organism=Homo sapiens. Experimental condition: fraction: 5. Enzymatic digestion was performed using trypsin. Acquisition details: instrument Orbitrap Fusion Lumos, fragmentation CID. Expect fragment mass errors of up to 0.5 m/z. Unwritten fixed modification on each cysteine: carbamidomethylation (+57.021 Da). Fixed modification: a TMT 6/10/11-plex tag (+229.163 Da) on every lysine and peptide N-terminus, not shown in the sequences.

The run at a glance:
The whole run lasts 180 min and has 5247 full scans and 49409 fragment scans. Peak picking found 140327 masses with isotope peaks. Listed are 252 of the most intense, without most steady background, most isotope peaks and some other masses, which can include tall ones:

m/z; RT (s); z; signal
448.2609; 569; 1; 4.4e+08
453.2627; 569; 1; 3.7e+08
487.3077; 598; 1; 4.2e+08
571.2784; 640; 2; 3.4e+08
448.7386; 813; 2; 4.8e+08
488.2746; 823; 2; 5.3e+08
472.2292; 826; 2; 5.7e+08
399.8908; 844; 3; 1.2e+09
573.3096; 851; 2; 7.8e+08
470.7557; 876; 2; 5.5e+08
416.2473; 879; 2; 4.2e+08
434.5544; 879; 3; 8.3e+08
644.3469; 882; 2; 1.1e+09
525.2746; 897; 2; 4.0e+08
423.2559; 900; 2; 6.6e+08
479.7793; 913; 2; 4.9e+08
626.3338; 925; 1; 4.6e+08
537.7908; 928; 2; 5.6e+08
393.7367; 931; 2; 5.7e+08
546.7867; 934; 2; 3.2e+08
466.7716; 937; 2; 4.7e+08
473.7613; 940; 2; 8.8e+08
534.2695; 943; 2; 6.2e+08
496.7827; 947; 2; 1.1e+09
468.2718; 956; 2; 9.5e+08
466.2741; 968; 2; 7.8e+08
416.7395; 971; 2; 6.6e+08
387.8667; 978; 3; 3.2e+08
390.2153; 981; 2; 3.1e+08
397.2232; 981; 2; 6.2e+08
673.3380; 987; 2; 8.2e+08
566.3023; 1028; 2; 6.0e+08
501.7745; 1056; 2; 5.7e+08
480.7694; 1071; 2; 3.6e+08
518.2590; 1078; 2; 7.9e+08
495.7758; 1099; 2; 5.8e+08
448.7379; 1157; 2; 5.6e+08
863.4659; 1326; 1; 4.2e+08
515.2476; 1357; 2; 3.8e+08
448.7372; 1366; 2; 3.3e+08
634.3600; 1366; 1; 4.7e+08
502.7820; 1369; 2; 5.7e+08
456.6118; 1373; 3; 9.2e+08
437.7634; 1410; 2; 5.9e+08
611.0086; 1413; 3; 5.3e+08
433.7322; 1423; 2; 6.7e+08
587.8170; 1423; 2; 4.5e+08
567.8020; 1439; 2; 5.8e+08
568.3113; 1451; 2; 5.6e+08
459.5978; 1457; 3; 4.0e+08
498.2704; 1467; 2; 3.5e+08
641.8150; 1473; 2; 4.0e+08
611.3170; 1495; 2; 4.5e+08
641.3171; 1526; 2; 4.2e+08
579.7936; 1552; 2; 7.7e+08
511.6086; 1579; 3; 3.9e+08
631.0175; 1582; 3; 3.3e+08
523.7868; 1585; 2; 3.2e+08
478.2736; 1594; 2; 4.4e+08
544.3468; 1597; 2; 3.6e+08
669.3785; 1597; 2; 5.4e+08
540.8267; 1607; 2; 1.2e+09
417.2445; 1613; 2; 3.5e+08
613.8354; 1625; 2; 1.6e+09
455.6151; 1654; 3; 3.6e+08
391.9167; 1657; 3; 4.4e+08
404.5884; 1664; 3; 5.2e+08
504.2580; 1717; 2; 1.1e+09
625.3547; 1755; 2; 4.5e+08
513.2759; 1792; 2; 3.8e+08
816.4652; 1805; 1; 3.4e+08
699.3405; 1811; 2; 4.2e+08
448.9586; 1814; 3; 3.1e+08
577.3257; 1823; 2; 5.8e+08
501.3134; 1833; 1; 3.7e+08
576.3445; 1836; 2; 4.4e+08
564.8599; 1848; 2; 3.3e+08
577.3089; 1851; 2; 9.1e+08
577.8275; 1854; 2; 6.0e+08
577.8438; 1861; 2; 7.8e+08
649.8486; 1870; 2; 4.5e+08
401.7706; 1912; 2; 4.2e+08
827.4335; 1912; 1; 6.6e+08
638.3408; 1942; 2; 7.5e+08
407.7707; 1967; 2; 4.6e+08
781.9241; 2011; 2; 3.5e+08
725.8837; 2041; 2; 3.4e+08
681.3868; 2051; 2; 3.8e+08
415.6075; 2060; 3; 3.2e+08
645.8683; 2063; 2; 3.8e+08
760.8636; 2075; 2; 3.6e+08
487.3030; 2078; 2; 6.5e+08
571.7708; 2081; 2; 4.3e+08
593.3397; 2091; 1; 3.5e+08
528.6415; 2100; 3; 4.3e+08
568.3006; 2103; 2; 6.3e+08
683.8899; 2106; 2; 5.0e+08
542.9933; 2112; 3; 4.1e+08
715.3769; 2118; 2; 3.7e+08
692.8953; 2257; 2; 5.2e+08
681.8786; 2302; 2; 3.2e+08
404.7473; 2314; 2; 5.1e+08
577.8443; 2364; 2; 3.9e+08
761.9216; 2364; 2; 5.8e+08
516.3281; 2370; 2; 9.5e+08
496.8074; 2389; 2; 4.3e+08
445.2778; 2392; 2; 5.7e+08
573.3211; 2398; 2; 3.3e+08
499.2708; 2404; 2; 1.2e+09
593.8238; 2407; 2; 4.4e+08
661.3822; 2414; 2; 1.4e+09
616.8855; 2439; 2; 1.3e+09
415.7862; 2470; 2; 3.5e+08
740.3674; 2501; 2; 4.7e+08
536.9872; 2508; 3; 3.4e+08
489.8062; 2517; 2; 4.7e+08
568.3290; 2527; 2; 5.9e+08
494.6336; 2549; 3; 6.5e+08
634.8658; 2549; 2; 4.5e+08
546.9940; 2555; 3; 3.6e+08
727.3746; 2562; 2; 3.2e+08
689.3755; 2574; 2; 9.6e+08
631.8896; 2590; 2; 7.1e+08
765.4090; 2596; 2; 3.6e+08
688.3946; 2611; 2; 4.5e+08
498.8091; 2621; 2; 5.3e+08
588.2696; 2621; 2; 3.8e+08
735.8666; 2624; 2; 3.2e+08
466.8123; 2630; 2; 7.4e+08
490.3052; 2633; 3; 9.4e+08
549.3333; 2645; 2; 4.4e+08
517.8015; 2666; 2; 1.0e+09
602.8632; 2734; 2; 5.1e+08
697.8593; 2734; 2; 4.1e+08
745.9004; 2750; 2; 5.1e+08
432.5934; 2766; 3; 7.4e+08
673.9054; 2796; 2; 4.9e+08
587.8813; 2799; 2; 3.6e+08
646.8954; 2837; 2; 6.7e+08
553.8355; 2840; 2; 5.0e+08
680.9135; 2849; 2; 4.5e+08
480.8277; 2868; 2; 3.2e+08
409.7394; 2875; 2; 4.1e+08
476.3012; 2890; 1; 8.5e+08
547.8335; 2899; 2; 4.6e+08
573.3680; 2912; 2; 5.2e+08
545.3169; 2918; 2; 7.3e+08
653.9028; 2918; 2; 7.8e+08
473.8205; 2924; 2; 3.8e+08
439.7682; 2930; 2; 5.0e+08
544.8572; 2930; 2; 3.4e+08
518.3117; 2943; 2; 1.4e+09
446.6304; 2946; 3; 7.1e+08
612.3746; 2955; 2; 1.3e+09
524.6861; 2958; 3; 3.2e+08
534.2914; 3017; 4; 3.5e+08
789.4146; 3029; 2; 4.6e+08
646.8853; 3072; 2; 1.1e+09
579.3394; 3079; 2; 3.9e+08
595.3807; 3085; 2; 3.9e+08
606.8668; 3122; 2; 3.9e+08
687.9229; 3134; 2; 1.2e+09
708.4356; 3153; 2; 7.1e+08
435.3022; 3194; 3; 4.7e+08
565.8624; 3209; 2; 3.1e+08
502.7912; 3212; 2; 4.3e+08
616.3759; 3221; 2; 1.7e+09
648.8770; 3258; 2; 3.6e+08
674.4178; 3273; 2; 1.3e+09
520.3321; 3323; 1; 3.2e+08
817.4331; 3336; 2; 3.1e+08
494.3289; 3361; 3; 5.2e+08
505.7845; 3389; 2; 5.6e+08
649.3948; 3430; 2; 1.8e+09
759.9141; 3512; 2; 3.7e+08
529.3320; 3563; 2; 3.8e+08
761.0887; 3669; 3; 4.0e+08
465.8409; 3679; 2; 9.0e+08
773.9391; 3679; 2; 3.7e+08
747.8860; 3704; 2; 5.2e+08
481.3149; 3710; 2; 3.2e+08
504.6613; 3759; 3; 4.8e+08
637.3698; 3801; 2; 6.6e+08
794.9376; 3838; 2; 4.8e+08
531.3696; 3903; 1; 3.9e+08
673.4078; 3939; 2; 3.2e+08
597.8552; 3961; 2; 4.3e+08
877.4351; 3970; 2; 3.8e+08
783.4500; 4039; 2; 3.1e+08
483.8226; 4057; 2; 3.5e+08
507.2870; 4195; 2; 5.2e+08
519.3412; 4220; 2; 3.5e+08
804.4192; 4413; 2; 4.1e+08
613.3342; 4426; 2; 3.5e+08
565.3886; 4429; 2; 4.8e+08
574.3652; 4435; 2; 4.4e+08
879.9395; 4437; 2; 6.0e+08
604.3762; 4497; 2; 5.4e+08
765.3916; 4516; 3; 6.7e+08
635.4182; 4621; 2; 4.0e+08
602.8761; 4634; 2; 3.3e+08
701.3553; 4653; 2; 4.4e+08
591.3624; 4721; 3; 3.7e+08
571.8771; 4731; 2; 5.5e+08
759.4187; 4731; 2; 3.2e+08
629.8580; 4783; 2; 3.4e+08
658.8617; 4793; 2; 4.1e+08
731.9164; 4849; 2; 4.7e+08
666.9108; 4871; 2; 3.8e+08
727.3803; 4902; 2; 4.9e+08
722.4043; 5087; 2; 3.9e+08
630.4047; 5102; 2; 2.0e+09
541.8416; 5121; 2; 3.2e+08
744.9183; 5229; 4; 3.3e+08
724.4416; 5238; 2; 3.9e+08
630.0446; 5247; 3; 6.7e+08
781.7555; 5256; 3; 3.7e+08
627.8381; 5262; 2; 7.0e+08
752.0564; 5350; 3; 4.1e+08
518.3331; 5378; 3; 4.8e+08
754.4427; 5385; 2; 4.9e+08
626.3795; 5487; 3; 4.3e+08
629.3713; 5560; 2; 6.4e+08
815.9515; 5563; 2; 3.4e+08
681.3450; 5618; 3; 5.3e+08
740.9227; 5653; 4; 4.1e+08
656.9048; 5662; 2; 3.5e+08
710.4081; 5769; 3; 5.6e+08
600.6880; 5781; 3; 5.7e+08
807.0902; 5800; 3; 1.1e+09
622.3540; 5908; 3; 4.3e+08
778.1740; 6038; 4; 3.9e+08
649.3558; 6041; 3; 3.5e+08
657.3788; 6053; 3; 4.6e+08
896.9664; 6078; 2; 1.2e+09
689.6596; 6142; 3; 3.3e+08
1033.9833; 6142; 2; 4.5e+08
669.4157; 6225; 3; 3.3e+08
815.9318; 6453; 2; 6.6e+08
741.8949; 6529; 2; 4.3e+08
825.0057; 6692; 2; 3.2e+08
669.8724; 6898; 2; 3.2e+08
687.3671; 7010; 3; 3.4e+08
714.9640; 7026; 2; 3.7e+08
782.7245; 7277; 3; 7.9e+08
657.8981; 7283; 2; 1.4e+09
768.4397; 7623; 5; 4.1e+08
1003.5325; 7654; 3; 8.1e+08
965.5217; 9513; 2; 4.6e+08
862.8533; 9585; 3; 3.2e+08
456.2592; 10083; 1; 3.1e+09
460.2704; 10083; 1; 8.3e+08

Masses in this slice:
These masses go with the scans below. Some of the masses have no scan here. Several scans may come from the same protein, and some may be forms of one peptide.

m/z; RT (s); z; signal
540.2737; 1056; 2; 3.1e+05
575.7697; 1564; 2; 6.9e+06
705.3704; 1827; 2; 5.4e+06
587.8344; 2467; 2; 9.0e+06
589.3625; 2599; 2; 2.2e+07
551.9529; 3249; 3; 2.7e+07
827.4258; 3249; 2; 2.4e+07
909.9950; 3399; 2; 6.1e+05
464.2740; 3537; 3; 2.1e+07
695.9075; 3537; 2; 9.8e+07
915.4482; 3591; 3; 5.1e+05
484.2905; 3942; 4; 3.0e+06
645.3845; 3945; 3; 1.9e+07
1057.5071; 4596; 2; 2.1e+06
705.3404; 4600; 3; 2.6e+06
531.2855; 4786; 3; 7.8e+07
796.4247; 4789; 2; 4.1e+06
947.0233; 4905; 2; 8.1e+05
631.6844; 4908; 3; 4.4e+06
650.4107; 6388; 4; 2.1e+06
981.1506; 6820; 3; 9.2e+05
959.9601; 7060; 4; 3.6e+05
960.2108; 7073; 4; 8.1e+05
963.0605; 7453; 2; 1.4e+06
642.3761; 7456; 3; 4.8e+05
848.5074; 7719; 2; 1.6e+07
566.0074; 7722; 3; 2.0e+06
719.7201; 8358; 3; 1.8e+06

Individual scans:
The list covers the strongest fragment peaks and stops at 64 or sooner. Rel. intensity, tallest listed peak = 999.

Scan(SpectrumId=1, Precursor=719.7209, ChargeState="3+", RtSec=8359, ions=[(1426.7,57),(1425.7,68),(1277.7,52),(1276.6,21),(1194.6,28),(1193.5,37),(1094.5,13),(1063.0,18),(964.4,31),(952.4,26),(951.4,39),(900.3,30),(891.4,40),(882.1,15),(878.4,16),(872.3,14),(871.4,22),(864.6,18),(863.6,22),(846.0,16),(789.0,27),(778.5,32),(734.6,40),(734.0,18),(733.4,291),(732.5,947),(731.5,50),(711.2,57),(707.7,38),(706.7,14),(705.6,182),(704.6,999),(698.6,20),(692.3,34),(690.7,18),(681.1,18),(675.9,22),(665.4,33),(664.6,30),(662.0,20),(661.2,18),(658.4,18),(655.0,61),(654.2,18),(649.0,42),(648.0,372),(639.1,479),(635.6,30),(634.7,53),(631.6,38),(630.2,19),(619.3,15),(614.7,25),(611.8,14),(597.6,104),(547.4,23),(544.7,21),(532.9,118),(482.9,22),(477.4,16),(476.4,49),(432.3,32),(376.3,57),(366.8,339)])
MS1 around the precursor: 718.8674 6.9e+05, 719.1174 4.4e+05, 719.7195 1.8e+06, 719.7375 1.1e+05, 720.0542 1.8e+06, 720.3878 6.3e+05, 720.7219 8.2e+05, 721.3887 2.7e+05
Leading candidate: EFLFNAIETMPCVK (98%)
Source protein: Ribonucleoside-diphosphate reductase subunit M2 (RRM2, P31350)
Peak annotations:
m/z 704.6: b10-18^2+
m/z 732.5: y4
m/z 639.1: y9^2+ or b9-18^2+
m/z 648.0: b9^2+
m/z 366.8: y4^2+
m/z 733.4: y4 isotope
m/z 532.9: b7^2+
m/z 597.6: b8^2+
m/z 1425.7: b10
m/z 376.3: y1
m/z 1426.7: b10 isotope
m/z 1277.7: y9
m/z 951.4: b6
m/z 1193.5: b8
m/z 432.3: y5^2+
m/z 964.4: y6
m/z 900.3: y13^2+
m/z 1194.6: b8 isotope
m/z 952.4: b6 isotope
m/z 547.4: y7^2+
m/z 863.6: y5
m/z 482.9: y6^2+
m/z 1276.6: b9-18
m/z 619.3: b3

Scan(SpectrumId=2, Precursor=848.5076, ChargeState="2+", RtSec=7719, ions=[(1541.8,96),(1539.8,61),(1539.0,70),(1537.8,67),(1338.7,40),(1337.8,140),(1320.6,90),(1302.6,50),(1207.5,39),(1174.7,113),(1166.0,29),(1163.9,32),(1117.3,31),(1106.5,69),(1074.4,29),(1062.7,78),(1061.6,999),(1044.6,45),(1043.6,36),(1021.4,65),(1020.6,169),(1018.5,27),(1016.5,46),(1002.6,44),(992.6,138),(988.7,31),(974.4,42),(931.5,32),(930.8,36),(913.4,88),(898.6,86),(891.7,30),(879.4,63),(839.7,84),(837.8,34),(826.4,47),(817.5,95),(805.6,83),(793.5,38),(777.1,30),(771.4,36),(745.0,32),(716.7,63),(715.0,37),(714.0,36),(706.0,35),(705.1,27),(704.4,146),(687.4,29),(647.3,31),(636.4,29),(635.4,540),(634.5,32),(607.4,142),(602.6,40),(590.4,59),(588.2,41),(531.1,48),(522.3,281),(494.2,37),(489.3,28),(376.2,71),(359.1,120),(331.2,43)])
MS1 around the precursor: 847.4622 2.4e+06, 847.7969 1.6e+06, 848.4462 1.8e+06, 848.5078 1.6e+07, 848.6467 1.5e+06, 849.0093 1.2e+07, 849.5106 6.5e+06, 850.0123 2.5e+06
Leading candidate: EYLPFLNTLK (99%)
Source protein: Elongator complex protein 1 (ELP1, O95163)
Peak annotations:
m/z 1061.6: y7
m/z 635.4: b3
m/z 522.3: b2
m/z 704.4: y4
m/z 607.4: a3
m/z 1337.8: y9
m/z 992.6: b6
m/z 359.1: b1
m/z 1174.7: y8
m/z 817.5: y5
m/z 1320.6: b9
m/z 839.7: prec-18^2+
m/z 1062.7: y7 isotope
m/z 376.2: y1
m/z 1106.5: b7
m/z 879.4: b5
m/z 590.4: y3
m/z 1302.6: b9-18
m/z 1044.6: y7-17
m/z 331.2: a1
m/z 1338.7: y9 isotope
m/z 1207.5: b8
m/z 494.2: a2
m/z 1043.6: y7-18
m/z 636.4: b3 isotope
m/z 687.4: y4-17
m/z 489.3: y2

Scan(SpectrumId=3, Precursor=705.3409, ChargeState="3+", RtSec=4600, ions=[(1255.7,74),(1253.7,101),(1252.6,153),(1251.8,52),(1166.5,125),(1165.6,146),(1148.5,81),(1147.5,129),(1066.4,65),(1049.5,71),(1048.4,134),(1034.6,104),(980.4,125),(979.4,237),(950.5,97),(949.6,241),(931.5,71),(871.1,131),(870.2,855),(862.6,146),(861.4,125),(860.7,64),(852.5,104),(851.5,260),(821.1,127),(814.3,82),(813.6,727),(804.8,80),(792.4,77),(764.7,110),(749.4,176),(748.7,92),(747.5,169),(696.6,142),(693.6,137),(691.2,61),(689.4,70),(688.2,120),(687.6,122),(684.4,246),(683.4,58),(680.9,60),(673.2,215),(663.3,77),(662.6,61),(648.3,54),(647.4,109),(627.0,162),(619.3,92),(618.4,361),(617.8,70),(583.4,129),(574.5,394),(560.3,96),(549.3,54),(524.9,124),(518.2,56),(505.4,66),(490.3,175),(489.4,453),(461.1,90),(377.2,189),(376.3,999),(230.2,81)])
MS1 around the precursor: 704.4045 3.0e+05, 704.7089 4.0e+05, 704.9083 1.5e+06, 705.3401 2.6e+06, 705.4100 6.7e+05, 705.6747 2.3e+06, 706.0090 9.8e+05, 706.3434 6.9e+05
Leading candidate: Y(+79.97)SGAYGASVSDEELK (90%); YSGAY(+79.97)GASVSDEELK (5%)
Source protein: MICOS complex subunit MIC19 (CHCHD3, Q9NX63)
Peak annotations, taking the likeliest candidate:
m/z 376.3: y1
m/z 870.2: b14^2+
m/z 813.6: b13^2+
m/z 489.4: y2
m/z 574.5: b9-18^2+
m/z 618.4: y3
m/z 851.5: b5
m/z 684.4: b11^2+
m/z 949.6: y6
m/z 979.4: b7
m/z 377.2: y1 isotope
m/z 747.5: y4
m/z 627.0: b10^2+
m/z 1252.6: b10
m/z 862.6: y5
m/z 1165.6: b9
m/z 1147.5: b9-18
m/z 583.4: b9^2+
m/z 1166.5: b9 isotope
m/z 980.4: b7 isotope
m/z 524.9: y7^2+ or b8-18^2+
m/z 688.2: b4
m/z 852.5: b5 isotope
m/z 1253.7: b10 isotope
m/z 950.5: y6 isotope
m/z 560.3: b2
m/z 619.3: y3 isotope
m/z 748.7: y4 isotope
m/z 1148.5: b9-18 isotope
m/z 931.5: y6-18
m/z 689.4: b4 isotope
m/z 617.8: b10-18^2+
m/z 1066.4: b8

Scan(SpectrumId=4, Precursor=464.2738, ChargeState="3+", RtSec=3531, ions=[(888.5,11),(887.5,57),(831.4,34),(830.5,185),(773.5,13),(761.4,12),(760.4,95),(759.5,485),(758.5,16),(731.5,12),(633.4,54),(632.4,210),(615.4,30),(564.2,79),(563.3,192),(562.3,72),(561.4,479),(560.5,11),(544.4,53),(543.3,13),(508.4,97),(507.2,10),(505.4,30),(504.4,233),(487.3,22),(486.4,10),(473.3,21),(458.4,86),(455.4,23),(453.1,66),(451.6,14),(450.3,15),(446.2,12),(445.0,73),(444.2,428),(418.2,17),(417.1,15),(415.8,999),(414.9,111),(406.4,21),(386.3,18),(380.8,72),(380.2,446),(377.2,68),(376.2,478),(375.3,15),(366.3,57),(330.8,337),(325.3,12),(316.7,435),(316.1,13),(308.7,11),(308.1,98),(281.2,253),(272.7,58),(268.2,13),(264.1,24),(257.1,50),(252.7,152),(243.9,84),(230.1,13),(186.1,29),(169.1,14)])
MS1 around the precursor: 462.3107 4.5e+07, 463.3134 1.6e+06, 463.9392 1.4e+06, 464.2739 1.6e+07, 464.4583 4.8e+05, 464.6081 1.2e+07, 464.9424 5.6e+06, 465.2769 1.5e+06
Leading candidate: DAFPVAGQK (99%)
Source protein: UV excision repair protein RAD23 homolog B (RAD23B, P54727) (or a close relative)
Peak annotations:
m/z 415.8: b6^2+
m/z 759.5: b5
m/z 561.4: y3
m/z 376.2: y1
m/z 380.2: b5^2+
m/z 316.7: y4^2+
m/z 444.2: b7^2+
m/z 330.8: b4^2+
m/z 281.2: y3^2+
m/z 504.4: y2
m/z 632.4: y4
m/z 563.3: b3
m/z 830.5: b6
m/z 252.7: y2^2+
m/z 414.9: y6^2+
m/z 508.4: b8^2+
m/z 760.4: b5 isotope
m/z 458.4: prec-18^3+
m/z 564.2: b3 isotope
m/z 562.3: y3 isotope
m/z 377.2: y1 isotope
m/z 366.3: y5^2+
m/z 887.5: b7
m/z 633.4: y4 isotope
m/z 544.4: y3-17
m/z 831.4: b6 isotope
m/z 505.4: y2 isotope
m/z 487.3: y2-17
m/z 731.5: y5
m/z 888.5: b7 isotope

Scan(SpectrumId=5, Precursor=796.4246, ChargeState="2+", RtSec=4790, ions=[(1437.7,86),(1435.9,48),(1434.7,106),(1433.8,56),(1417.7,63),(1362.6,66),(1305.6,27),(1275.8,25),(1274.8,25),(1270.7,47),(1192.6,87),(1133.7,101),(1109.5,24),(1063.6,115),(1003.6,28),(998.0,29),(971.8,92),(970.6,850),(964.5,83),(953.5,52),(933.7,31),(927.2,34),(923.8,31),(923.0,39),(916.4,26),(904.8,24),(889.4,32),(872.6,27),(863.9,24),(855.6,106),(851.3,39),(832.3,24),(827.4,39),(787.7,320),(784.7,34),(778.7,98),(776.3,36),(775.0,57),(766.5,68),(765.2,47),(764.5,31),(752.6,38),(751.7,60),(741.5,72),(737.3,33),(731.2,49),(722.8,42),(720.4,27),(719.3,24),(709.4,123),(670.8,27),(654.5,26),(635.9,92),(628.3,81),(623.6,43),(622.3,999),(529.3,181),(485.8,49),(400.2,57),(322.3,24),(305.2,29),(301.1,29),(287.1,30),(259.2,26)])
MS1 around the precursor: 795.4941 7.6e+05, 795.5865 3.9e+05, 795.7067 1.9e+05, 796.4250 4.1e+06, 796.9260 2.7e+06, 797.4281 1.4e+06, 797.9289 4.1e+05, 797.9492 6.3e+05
Leading candidate: GLEVINDYHFR (99%)
Source protein: Pyrin and HIN domain-containing protein 1 (PYHIN1, Q6K0P9) (or a close relative)
Peak annotations:
m/z 622.3: y4
m/z 970.6: b7
m/z 787.7: prec-18^2+
m/z 529.3: b3
m/z 709.4: b10^2+
m/z 1063.6: y8
m/z 855.6: b6
m/z 1133.7: b8
m/z 635.9: b9^2+
m/z 1192.6: y9
m/z 964.5: y7
m/z 628.3: b4
m/z 741.5: b5
m/z 1417.7: b10
m/z 400.2: b2
m/z 953.5: b7-17
m/z 1270.7: b9
m/z 737.3: y5
m/z 287.1: b1
m/z 305.2: y2-17
m/z 1305.6: y10
m/z 720.4: y5-17
m/z 259.2: a1
m/z 719.3: y5-18
m/z 322.3: y2

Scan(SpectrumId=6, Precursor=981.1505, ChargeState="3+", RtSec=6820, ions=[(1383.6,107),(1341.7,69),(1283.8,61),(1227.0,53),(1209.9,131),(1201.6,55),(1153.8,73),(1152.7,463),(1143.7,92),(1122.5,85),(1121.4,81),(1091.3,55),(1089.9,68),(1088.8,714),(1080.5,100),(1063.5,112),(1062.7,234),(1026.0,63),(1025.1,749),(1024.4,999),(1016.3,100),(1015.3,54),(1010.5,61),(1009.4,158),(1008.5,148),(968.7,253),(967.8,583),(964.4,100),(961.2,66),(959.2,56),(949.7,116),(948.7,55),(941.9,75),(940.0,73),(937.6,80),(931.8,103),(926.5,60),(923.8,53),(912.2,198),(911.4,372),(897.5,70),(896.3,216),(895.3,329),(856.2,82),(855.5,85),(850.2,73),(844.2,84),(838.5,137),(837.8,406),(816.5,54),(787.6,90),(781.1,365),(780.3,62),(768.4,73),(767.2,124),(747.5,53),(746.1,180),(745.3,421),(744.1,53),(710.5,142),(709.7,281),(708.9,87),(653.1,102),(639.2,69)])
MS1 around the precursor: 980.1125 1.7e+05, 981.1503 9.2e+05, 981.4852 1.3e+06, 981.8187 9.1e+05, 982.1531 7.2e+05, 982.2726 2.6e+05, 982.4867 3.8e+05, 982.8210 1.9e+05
Leading candidate: ACEKNENLAANFLLQQNFDED (99%)
Source protein: UV excision repair protein RAD23 homolog B (RAD23B, P54727)
Peak annotations:
m/z 1024.4: b14^2+
m/z 967.8: b13^2+
m/z 745.3: b9^2+
m/z 837.8: b11^2+
m/z 911.4: b12^2+
m/z 895.3: y7
m/z 709.7: b8^2+
m/z 896.3: y7 isotope
m/z 1008.5: y8
m/z 767.2: y6
m/z 653.1: b7^2+
m/z 1121.4: y9
m/z 768.4: y6 isotope
m/z 639.2: y5

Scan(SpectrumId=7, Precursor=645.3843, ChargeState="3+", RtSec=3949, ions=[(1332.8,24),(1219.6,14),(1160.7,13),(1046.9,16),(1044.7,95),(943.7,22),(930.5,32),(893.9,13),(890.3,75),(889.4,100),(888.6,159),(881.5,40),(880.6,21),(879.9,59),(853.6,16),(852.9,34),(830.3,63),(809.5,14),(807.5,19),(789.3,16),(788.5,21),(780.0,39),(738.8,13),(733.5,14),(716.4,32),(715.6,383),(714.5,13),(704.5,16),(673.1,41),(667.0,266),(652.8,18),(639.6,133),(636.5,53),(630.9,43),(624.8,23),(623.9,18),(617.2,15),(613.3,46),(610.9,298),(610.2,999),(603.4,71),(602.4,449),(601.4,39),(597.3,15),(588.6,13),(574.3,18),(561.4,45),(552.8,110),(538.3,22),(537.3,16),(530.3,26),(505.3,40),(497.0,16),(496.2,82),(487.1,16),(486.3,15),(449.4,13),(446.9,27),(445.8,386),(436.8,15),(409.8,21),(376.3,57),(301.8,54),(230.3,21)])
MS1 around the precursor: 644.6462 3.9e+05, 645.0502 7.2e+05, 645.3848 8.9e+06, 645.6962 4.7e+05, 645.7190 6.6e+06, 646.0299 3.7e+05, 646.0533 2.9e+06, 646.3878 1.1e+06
Leading candidate: SKTDTLDLPEK (99%)
Source protein: Endoplasmic reticulum aminopeptidase 2 (ERAP2, Q6P179)
Peak annotations:
m/z 610.2: b7^2+
m/z 602.4: y3
m/z 445.8: b4^2+
m/z 715.6: y4 or b9^2+
m/z 667.0: b8^2+
m/z 639.6: prec-18^3+
m/z 552.8: b6^2+
m/z 1044.7: y7
m/z 496.2: b5^2+
m/z 603.4: y3 isotope
m/z 830.3: y5
m/z 376.3: y1
m/z 301.8: y3^2+
m/z 630.9: y9^2+
m/z 505.3: y2
m/z 780.0: b10^2+
m/z 601.4: b7-18^2+
m/z 1332.8: b8
m/z 943.7: y6

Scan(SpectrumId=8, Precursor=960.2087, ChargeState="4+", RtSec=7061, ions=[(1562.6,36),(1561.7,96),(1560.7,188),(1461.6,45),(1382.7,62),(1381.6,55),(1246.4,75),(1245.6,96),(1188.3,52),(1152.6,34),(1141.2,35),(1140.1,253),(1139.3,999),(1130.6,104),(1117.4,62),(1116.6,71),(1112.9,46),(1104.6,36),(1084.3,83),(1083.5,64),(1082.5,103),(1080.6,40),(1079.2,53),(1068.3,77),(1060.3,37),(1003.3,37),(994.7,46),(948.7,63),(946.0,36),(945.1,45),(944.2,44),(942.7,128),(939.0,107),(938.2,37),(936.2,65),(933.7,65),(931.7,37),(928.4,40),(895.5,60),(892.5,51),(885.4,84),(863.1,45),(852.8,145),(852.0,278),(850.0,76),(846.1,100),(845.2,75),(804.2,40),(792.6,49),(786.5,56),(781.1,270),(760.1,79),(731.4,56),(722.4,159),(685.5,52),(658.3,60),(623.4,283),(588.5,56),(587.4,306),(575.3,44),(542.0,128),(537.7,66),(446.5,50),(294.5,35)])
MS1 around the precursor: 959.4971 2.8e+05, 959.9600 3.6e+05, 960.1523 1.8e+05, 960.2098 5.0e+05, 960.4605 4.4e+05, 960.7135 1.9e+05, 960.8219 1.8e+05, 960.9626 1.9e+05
Leading candidate: IGEFCM(+15.99)VYSEVPNFSEPNPEYSTQQAPNK at M+1 (85%)
Source protein: SOSS complex subunit B1 (NABP2, Q9BQ15)
Peak annotations:
m/z 1139.3: y18^2+
m/z 587.4: y3
m/z 623.4: b8^2+
m/z 852.0: y13^2+
m/z 781.1: b11^2+
m/z 1560.7: b11
m/z 542.0: b7^2+
m/z 1082.5: b7
m/z 1245.6: b8
m/z 1561.7: b11 isotope
m/z 1068.3: b16^2+
m/z 1116.6: b17^2+
m/z 1083.5: b7 isotope
m/z 588.5: y3 isotope
m/z 786.5: y5
m/z 1461.6: b10

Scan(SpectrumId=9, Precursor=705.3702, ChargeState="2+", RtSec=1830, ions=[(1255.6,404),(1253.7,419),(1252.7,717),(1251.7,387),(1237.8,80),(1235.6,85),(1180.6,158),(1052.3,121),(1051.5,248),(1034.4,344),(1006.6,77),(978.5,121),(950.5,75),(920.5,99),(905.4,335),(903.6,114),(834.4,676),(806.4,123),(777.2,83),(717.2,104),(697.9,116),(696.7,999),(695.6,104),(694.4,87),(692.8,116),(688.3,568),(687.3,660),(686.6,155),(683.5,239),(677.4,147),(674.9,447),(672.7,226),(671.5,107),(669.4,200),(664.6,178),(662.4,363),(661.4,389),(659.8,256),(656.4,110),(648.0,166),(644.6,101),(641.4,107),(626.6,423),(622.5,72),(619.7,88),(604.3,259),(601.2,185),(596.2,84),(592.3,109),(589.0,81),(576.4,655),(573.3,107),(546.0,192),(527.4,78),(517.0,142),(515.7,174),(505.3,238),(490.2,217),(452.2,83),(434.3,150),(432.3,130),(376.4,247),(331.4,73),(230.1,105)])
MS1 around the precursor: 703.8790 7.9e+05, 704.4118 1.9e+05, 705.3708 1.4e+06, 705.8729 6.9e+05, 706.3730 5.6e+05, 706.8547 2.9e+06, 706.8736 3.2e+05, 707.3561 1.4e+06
Leading candidate: EMNTEAEK (98%)
Source protein: Protein lin-9 homolog (LIN9, Q5TKA1)
Peak annotations:
m/z 696.7: prec-18^2+
m/z 834.4: b5
m/z 687.3: b4-18
m/z 576.4: y3
m/z 1034.4: b7
m/z 905.4: b6
m/z 604.3: b3
m/z 1051.5: y7
m/z 376.4: y1
m/z 505.3: y2
m/z 490.2: b2
m/z 806.4: y5
m/z 1052.3: y7 isotope
m/z 920.5: y6
m/z 1006.6: a7
m/z 331.4: a1

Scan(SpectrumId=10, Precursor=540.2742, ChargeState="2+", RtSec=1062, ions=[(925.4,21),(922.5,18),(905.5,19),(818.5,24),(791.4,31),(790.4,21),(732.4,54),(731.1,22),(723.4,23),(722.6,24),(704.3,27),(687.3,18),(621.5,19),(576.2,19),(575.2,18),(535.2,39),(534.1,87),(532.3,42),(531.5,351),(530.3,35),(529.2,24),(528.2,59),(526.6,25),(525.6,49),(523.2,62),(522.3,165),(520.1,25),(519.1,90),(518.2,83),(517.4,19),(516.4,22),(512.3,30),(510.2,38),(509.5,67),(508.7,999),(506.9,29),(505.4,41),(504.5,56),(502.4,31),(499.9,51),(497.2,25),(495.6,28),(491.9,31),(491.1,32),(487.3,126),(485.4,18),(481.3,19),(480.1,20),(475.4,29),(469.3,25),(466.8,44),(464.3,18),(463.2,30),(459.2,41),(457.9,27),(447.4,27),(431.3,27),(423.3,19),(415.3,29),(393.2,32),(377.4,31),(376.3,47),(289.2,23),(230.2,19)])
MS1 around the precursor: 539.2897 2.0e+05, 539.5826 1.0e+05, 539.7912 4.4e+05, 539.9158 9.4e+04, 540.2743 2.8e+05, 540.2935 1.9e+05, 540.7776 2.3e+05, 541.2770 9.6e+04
Leading candidate: YSHSNSR (90%)
Source protein: Elongator complex protein 1 (ELP1, O95163)
Peak annotations:
m/z 531.5: prec-18^2+
m/z 376.3: y3
m/z 393.2: b1
m/z 463.2: y4
m/z 704.3: b4
m/z 818.5: b5
m/z 905.5: b6

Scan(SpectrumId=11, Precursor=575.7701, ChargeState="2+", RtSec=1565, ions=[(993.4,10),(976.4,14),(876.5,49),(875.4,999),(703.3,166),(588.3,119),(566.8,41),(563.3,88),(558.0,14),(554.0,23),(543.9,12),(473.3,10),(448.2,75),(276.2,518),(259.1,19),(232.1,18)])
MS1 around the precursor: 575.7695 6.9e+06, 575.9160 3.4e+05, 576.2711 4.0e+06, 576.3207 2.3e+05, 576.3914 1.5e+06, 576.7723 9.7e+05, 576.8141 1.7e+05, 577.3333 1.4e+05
Leading candidate: GWDDGDTR (99%)
Source protein: Testis-expressed protein 264 (TEX264, Q9Y6I9)
Peak annotations:
m/z 875.4: b6
m/z 276.2: y2
m/z 703.3: b4
m/z 588.3: b3
m/z 563.3: y5
m/z 448.2: y4
m/z 876.5: b6 isotope
m/z 566.8: prec-18^2+
m/z 976.4: b7
m/z 473.3: b2

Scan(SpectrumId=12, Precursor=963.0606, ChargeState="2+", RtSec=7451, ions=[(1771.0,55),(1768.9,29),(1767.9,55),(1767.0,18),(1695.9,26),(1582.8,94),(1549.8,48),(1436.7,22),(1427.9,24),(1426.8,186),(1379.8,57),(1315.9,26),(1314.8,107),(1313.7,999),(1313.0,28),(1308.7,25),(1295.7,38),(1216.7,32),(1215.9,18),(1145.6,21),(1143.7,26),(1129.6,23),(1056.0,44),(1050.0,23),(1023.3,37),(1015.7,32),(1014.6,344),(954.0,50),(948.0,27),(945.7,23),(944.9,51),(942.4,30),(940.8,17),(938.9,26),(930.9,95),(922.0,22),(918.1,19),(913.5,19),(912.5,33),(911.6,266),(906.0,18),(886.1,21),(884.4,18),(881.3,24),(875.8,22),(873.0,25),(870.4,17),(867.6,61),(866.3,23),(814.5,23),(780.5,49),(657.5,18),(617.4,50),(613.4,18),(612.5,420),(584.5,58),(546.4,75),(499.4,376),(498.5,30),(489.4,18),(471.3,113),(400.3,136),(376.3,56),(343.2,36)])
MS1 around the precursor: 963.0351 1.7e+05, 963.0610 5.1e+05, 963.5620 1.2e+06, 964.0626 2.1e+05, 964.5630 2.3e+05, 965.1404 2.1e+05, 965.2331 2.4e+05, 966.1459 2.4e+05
Leading candidate: LGVIPSDFSYAGLK (99%)
Source protein: Pseudouridylate synthase PUS7L (PUS7L, Q9H0K6)
Peak annotations:
m/z 1313.7: y10
m/z 612.5: b4
m/z 499.4: b3
m/z 1014.6: y7
m/z 911.6: b7
m/z 1426.8: y11
m/z 400.3: b2
m/z 471.3: a3 or y2-18
m/z 1314.8: y10 isotope
m/z 1582.8: y13
m/z 546.4: y3
m/z 867.6: y6
m/z 584.5: a4
m/z 1379.8: b11
m/z 376.3: y1
m/z 954.0: prec-18^2+
m/z 617.4: y4
m/z 780.5: y5
m/z 1549.8: b13
m/z 1295.7: y10-18
m/z 343.2: b1
m/z 912.5: b7 isotope
m/z 1216.7: y9
m/z 1015.7: y7 isotope
m/z 1308.7: b10
m/z 1427.9: y11 isotope
m/z 1129.6: y8
m/z 1436.7: b12
m/z 1145.6: b9
m/z 489.4: y2
m/z 613.4: b4 isotope

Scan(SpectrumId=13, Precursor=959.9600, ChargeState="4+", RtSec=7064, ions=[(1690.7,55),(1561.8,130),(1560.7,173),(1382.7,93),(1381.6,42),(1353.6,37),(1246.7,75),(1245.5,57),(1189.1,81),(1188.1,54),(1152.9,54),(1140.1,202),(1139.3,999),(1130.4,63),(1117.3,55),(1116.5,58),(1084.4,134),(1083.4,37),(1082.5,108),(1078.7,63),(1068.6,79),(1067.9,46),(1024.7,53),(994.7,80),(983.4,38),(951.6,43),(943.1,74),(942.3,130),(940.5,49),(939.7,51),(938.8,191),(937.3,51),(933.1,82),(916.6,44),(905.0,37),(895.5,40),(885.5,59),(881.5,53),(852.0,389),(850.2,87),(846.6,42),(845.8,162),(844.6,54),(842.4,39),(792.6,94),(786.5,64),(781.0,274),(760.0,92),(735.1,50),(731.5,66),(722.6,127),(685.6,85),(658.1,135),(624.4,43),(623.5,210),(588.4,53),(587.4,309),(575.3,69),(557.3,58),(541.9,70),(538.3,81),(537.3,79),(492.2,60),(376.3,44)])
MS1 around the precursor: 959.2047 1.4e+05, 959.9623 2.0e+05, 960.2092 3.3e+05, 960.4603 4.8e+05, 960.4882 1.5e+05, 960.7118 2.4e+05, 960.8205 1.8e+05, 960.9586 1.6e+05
Leading candidate: IGEFCM(+15.99)VYSEVPNFSEPNPEYSTQQAPNK (90%)
Source protein: SOSS complex subunit B1 (NABP2, Q9BQ15)
Peak annotations:
m/z 1139.3: y18^2+
m/z 852.0: y13^2+
m/z 587.4: y3
m/z 781.0: b11^2+
m/z 623.5: b8^2+
m/z 1560.7: b11
m/z 1084.4: y8-18
m/z 1561.8: b11 isotope
m/z 1082.5: b7
m/z 994.7: b15-18^2+
m/z 786.5: y5
m/z 1116.5: b17^2+
m/z 1245.5: b8
m/z 588.4: y3 isotope
m/z 1067.9: b16^2+
m/z 376.3: y1
m/z 916.6: y14^2+
m/z 983.4: b6
m/z 1083.4: b7 isotope

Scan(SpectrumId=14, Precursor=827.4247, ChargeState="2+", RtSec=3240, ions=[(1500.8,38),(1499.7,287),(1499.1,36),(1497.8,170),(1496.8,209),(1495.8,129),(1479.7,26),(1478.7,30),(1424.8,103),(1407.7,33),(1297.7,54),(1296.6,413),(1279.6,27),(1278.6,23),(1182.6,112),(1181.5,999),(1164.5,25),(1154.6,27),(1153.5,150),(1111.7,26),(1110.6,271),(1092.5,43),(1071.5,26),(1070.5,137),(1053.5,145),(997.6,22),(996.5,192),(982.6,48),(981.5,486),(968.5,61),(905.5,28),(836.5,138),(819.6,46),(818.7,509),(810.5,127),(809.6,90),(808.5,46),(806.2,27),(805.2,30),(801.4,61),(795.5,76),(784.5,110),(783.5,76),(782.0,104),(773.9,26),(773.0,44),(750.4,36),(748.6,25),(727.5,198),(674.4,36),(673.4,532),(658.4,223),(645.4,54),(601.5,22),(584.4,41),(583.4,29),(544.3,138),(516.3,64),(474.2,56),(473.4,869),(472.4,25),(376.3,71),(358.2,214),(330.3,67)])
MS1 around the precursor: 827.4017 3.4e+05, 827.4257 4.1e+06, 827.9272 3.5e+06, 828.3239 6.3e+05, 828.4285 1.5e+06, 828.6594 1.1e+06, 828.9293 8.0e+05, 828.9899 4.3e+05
Leading candidate: QWEYCGQPK (99%)
Source protein: Peptidyl-tRNA hydrolase 2, mitochondrial (PTRH2, Q9Y3E5)
Peak annotations:
m/z 1181.5: b7
m/z 473.4: y2
m/z 673.4: b3
m/z 818.7: prec-18^2+
m/z 981.5: y6
m/z 1296.6: y8
m/z 1110.6: y7
m/z 658.4: y4
m/z 358.2: b1
m/z 996.5: b5
m/z 1153.5: a7
m/z 1053.5: b6
m/z 544.3: b2
m/z 836.5: b4
m/z 1182.6: b7 isotope
m/z 376.3: y1
m/z 330.3: a1
m/z 516.3: a2
m/z 801.4: y5-17
m/z 968.5: a5
m/z 474.2: y2 isotope
m/z 1297.7: y8 isotope
m/z 645.4: a3
m/z 982.6: y6 isotope
m/z 808.5: a4
m/z 1092.5: y7-18
m/z 584.4: y3-17
m/z 674.4: b3 isotope
m/z 583.4: y3-18
m/z 1279.6: y8-17
m/z 1111.7: y7 isotope
m/z 1164.5: b7-17
m/z 601.5: y3
m/z 997.6: b5 isotope

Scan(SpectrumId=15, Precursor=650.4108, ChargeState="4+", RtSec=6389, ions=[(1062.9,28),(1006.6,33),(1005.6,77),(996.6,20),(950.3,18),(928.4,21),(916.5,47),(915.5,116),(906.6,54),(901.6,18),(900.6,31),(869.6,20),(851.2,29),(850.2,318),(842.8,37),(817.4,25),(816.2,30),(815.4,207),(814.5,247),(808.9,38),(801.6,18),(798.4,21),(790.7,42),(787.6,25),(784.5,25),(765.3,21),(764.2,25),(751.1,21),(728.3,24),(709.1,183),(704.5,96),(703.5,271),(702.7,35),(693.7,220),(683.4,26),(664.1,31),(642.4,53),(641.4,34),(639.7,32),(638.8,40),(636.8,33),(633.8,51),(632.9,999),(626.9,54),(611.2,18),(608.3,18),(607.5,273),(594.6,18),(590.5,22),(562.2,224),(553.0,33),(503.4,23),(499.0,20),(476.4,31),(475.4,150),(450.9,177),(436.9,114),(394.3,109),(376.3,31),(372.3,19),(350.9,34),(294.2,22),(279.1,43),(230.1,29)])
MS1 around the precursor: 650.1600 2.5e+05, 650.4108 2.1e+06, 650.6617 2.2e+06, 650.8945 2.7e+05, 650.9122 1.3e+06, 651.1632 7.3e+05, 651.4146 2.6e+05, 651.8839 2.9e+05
Leading candidate: KLSLPTDLKPDLDVK (99%)
Source protein: Syntaxin-binding protein 5 (STXBP5, Q5T5C0)
Peak annotations:
m/z 632.9: b11^3+
m/z 850.2: y11^2+
m/z 607.5: b7^2+
m/z 703.5: y4
m/z 562.2: b9^3+
m/z 693.7: y8^2+
m/z 709.1: b13^3+
m/z 450.9: b4^2+
m/z 475.4: y2
m/z 915.5: y6
m/z 394.3: b3^2+
m/z 704.5: y4 isotope
m/z 906.6: y12^2+
m/z 916.5: y6 isotope
m/z 636.8: y7^2+
m/z 376.3: y1
m/z 476.4: y2 isotope
m/z 664.1: b8^2+
m/z 900.6: b4
m/z 1062.9: b13^2+
m/z 787.6: b3
m/z 590.5: y3
m/z 751.1: y9^2+
m/z 901.6: b4 isotope

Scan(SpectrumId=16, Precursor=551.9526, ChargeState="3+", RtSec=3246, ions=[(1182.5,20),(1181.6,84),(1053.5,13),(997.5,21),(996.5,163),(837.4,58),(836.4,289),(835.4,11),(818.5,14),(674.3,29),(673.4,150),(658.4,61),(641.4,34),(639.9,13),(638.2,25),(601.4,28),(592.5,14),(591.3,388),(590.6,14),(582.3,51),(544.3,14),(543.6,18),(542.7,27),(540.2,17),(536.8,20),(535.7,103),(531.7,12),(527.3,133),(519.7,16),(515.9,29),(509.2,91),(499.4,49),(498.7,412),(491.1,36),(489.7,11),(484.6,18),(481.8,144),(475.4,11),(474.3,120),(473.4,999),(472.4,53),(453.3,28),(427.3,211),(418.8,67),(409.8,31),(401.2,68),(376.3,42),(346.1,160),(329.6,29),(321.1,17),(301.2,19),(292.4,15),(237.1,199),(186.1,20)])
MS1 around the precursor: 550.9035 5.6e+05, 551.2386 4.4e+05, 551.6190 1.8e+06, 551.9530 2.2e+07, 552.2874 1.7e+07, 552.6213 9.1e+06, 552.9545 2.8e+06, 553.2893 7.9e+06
Same neutral mass as scan 14, at another charge and at about the same time. Shared peaks include that scan's b4, b5, b6, b7, y1, y2, y3 and y4.
Leading candidate: QWEYCGQPK (99%)
Source protein: Peptidyl-tRNA hydrolase 2, mitochondrial (PTRH2, Q9Y3E5)
Peak annotations:
m/z 473.4: y2
m/z 498.7: b5^2+
m/z 591.3: b7^2+
m/z 836.4: b4
m/z 237.1: y2^2+
m/z 996.5: b5
m/z 673.4: b3
m/z 527.3: b6^2+ or b2-17
m/z 474.3: y2 isotope
m/z 1181.6: b7
m/z 418.8: b4^2+
m/z 658.4: y4
m/z 837.4: b4 isotope
m/z 582.3: b7-18^2+
m/z 376.3: y1
m/z 641.4: y4-17
m/z 329.6: y4^2+
m/z 674.3: b3 isotope
m/z 601.4: y3
m/z 997.5: b5 isotope
m/z 1182.5: b7 isotope
m/z 818.5: y5
m/z 1053.5: b6

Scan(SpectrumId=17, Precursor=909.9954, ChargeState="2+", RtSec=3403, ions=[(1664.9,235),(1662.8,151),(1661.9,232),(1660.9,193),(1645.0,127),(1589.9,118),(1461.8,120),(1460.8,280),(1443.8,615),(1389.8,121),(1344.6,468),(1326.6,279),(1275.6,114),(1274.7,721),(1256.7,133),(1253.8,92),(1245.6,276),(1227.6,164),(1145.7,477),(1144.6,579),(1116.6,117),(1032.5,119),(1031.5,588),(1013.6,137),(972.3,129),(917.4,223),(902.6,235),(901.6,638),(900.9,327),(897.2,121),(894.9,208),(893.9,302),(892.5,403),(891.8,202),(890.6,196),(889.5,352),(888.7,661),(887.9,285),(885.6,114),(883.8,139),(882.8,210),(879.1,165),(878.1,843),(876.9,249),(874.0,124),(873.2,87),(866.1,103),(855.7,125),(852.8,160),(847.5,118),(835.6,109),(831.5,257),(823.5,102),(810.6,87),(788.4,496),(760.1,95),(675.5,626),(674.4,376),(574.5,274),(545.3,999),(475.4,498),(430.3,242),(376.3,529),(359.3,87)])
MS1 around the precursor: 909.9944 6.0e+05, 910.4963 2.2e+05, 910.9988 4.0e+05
Leading candidate: EADENENITVVK (99%)
Source protein: MICOS complex subunit MIC19 (CHCHD3, Q9NX63)
Peak annotations:
m/z 545.3: b3
m/z 1274.7: y9
m/z 675.5: y4
m/z 1443.8: b11
m/z 1031.5: b7
m/z 1144.6: b8
m/z 376.3: y1
m/z 475.4: y2
m/z 788.4: b5
m/z 1145.7: y8
m/z 1344.6: b10
m/z 674.4: b4
m/z 900.9: prec-18^2+
m/z 1460.8: y11
m/z 1326.6: b10-18
m/z 1245.6: b9
m/z 574.5: y3
m/z 430.3: b2
m/z 902.6: y6
m/z 917.4: b6
m/z 1227.6: b9-18
m/z 1013.6: b7-18
m/z 1256.7: y9-18
m/z 1389.8: y10
m/z 1461.8: y11 isotope
m/z 1032.5: b7 isotope
m/z 1116.6: a8
m/z 885.6: y6-17
m/z 1275.6: y9 isotope
m/z 359.3: b1

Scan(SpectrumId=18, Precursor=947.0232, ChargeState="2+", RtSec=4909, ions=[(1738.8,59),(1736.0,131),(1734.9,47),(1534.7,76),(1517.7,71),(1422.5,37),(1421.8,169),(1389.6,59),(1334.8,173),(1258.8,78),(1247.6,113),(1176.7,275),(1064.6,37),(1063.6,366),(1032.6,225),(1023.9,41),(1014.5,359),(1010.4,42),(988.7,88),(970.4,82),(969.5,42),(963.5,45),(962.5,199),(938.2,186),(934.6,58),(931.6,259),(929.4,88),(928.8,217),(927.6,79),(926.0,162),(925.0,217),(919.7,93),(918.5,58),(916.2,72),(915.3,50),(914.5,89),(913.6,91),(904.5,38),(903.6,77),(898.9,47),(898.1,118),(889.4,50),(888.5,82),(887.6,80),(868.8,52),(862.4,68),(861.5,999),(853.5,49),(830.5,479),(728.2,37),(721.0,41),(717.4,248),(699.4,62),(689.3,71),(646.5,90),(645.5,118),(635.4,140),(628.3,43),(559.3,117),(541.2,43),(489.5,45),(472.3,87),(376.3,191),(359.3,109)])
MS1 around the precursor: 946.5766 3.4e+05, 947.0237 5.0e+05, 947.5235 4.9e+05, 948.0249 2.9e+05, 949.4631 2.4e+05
Leading candidate: ELSSALTTPEMQK (99%)
Source protein: Homologous-pairing protein 2 homolog (PSMC3IP, Q9P2W1)
Peak annotations:
m/z 861.5: y5
m/z 830.5: b6
m/z 1063.6: y7
m/z 1014.5: b8-18
m/z 1176.7: y8
m/z 931.6: b7
m/z 717.4: b5
m/z 1032.6: b8
m/z 962.5: y6
m/z 376.3: y1
m/z 938.2: prec-18^2+
m/z 1334.8: y10
m/z 1421.8: y11
m/z 635.4: y3
m/z 559.3: b3
m/z 1247.6: y9
m/z 359.3: b1
m/z 913.6: b7-18
m/z 472.3: b2
m/z 1258.8: b10
m/z 903.6: a7
m/z 1517.7: b12
m/z 689.3: a5
m/z 862.4: y5 isotope
m/z 699.4: b5-18
m/z 1389.6: b11
m/z 963.5: y6 isotope
m/z 541.2: b3-18
m/z 628.3: b4-18
m/z 1064.6: y7 isotope

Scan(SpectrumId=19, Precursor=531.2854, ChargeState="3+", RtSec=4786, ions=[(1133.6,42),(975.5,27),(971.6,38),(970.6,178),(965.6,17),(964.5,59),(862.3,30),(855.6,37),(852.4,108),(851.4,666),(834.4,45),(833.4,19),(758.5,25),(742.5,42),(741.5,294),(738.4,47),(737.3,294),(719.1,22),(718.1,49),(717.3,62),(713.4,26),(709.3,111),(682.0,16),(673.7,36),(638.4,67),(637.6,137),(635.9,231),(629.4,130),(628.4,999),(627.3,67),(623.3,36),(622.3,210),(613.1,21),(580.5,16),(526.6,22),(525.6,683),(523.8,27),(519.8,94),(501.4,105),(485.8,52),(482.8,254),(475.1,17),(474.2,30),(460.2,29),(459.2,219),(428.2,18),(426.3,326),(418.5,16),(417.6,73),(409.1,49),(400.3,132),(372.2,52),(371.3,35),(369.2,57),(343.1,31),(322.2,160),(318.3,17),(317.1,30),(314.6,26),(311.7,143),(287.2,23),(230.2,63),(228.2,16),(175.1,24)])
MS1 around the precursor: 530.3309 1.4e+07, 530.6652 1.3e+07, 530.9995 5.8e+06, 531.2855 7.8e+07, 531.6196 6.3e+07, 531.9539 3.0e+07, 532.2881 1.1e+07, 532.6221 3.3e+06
The same neutral mass as scan 5, in a different charge state and at about the same time. Shared peaks include scan 5's b7, b8, b9^2+, b10^2+, y2, y4, y5 and y7.
Leading candidate: GLEVINDYHFR (99%)
Source protein: Pyrin and HIN domain-containing protein 1 (PYHIN1, Q6K0P9) (or a close relative)
Peak annotations:
m/z 628.4: b4
m/z 525.6: prec-18^3+
m/z 851.4: y6
m/z 426.3: y6^2+
m/z 737.3: y5
m/z 741.5: b5
m/z 482.8: y7^2+
m/z 635.9: b9^2+
m/z 459.2: y3
m/z 622.3: y4
m/z 970.6: b7
m/z 322.2: y2
m/z 311.7: y4^2+
m/z 400.3: b2
m/z 629.4: b4 isotope
m/z 709.3: b10^2+
m/z 852.4: y6 isotope
m/z 501.4: a3
m/z 230.2: y3^2+
m/z 964.5: y7
m/z 369.2: y5^2+
m/z 485.8: b7^2+
m/z 738.4: y5 isotope
m/z 834.4: y6-17
m/z 742.5: b5 isotope
m/z 1133.6: b8
m/z 971.6: b7 isotope
m/z 855.6: b6
m/z 623.3: y4 isotope
m/z 371.3: b5^2+
m/z 460.2: y3 isotope
m/z 175.1: y1
m/z 287.2: b1
m/z 965.6: y7 isotope

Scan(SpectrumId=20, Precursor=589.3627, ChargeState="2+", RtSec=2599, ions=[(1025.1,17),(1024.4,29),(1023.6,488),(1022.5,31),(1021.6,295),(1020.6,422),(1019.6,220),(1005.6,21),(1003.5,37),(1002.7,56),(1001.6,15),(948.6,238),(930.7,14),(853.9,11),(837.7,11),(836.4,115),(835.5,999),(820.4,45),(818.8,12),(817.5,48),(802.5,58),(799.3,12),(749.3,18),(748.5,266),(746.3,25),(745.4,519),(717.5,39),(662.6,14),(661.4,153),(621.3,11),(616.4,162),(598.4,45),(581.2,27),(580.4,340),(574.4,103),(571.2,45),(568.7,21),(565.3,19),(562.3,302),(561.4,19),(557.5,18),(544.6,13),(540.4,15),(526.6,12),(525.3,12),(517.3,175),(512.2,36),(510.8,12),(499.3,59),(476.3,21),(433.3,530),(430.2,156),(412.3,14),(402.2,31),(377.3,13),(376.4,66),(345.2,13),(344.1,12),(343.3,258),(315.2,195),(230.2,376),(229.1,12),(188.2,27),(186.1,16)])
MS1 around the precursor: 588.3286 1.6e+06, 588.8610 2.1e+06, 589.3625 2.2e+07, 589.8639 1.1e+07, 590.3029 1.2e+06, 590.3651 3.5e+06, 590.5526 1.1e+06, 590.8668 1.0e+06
Leading candidate: ISSVEGK (99%)
Source protein: Protein O-mannosyl-transferase TMTC3 (TMTC3, Q6ZXV5)
Peak annotations:
m/z 835.5: y6
m/z 433.3: y2
m/z 745.4: b5
m/z 580.4: prec-18^2+
m/z 562.3: y3
m/z 748.5: y5
m/z 343.3: b1
m/z 315.2: a1
m/z 517.3: b3
m/z 616.4: b4
m/z 430.2: b2
m/z 661.4: y4
m/z 836.4: y6 isotope
m/z 376.4: y1
m/z 499.3: b3-18
m/z 802.5: b6
m/z 817.5: y6-18
m/z 598.4: b4-18
m/z 717.5: a5
m/z 746.3: b5 isotope
m/z 749.3: y5 isotope
m/z 662.6: y4 isotope
m/z 377.3: y1 isotope

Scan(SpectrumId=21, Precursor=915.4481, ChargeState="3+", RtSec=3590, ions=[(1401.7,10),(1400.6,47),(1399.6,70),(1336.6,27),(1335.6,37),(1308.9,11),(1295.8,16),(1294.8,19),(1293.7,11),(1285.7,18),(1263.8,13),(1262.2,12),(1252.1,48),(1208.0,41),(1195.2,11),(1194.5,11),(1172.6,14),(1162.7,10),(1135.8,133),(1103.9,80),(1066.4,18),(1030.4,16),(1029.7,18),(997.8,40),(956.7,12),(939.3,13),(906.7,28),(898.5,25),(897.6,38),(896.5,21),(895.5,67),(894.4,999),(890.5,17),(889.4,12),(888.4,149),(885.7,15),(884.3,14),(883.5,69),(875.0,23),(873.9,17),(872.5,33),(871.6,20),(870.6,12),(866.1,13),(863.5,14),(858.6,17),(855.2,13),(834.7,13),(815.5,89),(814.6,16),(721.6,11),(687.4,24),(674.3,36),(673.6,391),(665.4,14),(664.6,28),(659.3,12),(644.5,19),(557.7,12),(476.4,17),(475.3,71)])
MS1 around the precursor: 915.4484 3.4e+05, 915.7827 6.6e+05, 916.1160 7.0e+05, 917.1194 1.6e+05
Leading candidate: QAQYLGM(+15.99)SCDGPFKPDHYR (99%)
Source protein: Adenosylhomocysteinase (AHCY, P23526)
Peak annotations:
m/z 673.6: y9^2+
m/z 1135.8: b16^2+
m/z 815.5: b5-18
m/z 475.3: y3
m/z 1399.6: b10
m/z 1400.6: b10 isotope
m/z 872.5: b6-18
m/z 664.6: y9-18^2+
m/z 687.4: y5
m/z 476.4: y3 isotope

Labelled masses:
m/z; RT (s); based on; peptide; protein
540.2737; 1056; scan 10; YSHSNSR; ELP1
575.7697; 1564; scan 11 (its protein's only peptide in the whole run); GWDDGDTR; TEX264 (rests on one peptide)
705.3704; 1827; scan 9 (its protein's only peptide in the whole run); EMNTEAEK; LIN9 (rests on one peptide)
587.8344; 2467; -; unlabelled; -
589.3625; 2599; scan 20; ISSVEGK; TMTC3
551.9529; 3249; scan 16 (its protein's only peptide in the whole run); QWEYCGQPK; PTRH2 (rests on one peptide)
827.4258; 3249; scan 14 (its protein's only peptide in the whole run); QWEYCGQPK; PTRH2 (rests on one peptide)
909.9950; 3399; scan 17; EADENENITVVK; CHCHD3
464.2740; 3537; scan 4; DAFPVAGQK; RAD23B (or a close relative)
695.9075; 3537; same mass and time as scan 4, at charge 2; DAFPVAGQK; RAD23B (or a close relative)
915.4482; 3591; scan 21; QAQYLGM(+15.99)SCDGPFKPDHYR; AHCY
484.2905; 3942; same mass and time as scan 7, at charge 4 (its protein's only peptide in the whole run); SKTDTLDLPEK; ERAP2 (rests on one peptide)
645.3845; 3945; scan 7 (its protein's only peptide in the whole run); SKTDTLDLPEK; ERAP2 (rests on one peptide)
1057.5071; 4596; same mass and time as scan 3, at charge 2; Y(+79.97)SGAYGASVSDEELK (site uncertain); CHCHD3
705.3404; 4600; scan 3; Y(+79.97)SGAYGASVSDEELK (site uncertain); CHCHD3
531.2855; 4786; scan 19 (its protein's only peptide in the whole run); GLEVINDYHFR; PYHIN1 (or a close relative) (rests on one peptide)
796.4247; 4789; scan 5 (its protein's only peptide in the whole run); GLEVINDYHFR; PYHIN1 (or a close relative) (rests on one peptide)
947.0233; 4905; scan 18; ELSSALTTPEMQK; PSMC3IP
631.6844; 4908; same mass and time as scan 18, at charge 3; ELSSALTTPEMQK; PSMC3IP
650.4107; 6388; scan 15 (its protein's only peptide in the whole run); KLSLPTDLKPDLDVK; STXBP5 (rests on one peptide)
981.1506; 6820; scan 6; ACEKNENLAANFLLQQNFDED; RAD23B
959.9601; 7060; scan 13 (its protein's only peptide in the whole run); IGEFCM(+15.99)VYSEVPNFSEPNPEYSTQQAPNK; NABP2 (rests on one peptide)
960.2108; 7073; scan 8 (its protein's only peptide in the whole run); IGEFCM(+15.99)VYSEVPNFSEPNPEYSTQQAPNK at M+1; NABP2 (rests on one peptide)
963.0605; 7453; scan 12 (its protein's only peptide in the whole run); LGVIPSDFSYAGLK; PUS7L (rests on one peptide)
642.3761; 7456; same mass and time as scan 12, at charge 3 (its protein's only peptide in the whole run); LGVIPSDFSYAGLK; PUS7L (rests on one peptide)
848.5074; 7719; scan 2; EYLPFLNTLK; ELP1
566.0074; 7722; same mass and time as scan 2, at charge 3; EYLPFLNTLK; ELP1
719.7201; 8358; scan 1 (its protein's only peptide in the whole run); EFLFNAIETMPCVK; RRM2 (rests on one peptide)

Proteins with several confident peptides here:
- Scans 2 and 10: 2 peptides of Elongator complex protein 1 (ELP1, O95163). These scans cover residues 916-925 and 1182-1188 of its 1332 residues.
- Scans 3 and 17: 2 peptides of MICOS complex subunit MIC19 (CHCHD3, Q9NX63). These scans cover residues 13-24 and 49-63 of its 227 residues.
- Scans 4 and 6: 2 peptides of UV excision repair protein RAD23 homolog B (RAD23B, P54727). These scans cover residues 37-45 and 389-409 of its 409 residues. 1 of the peptides could also come from a close relative.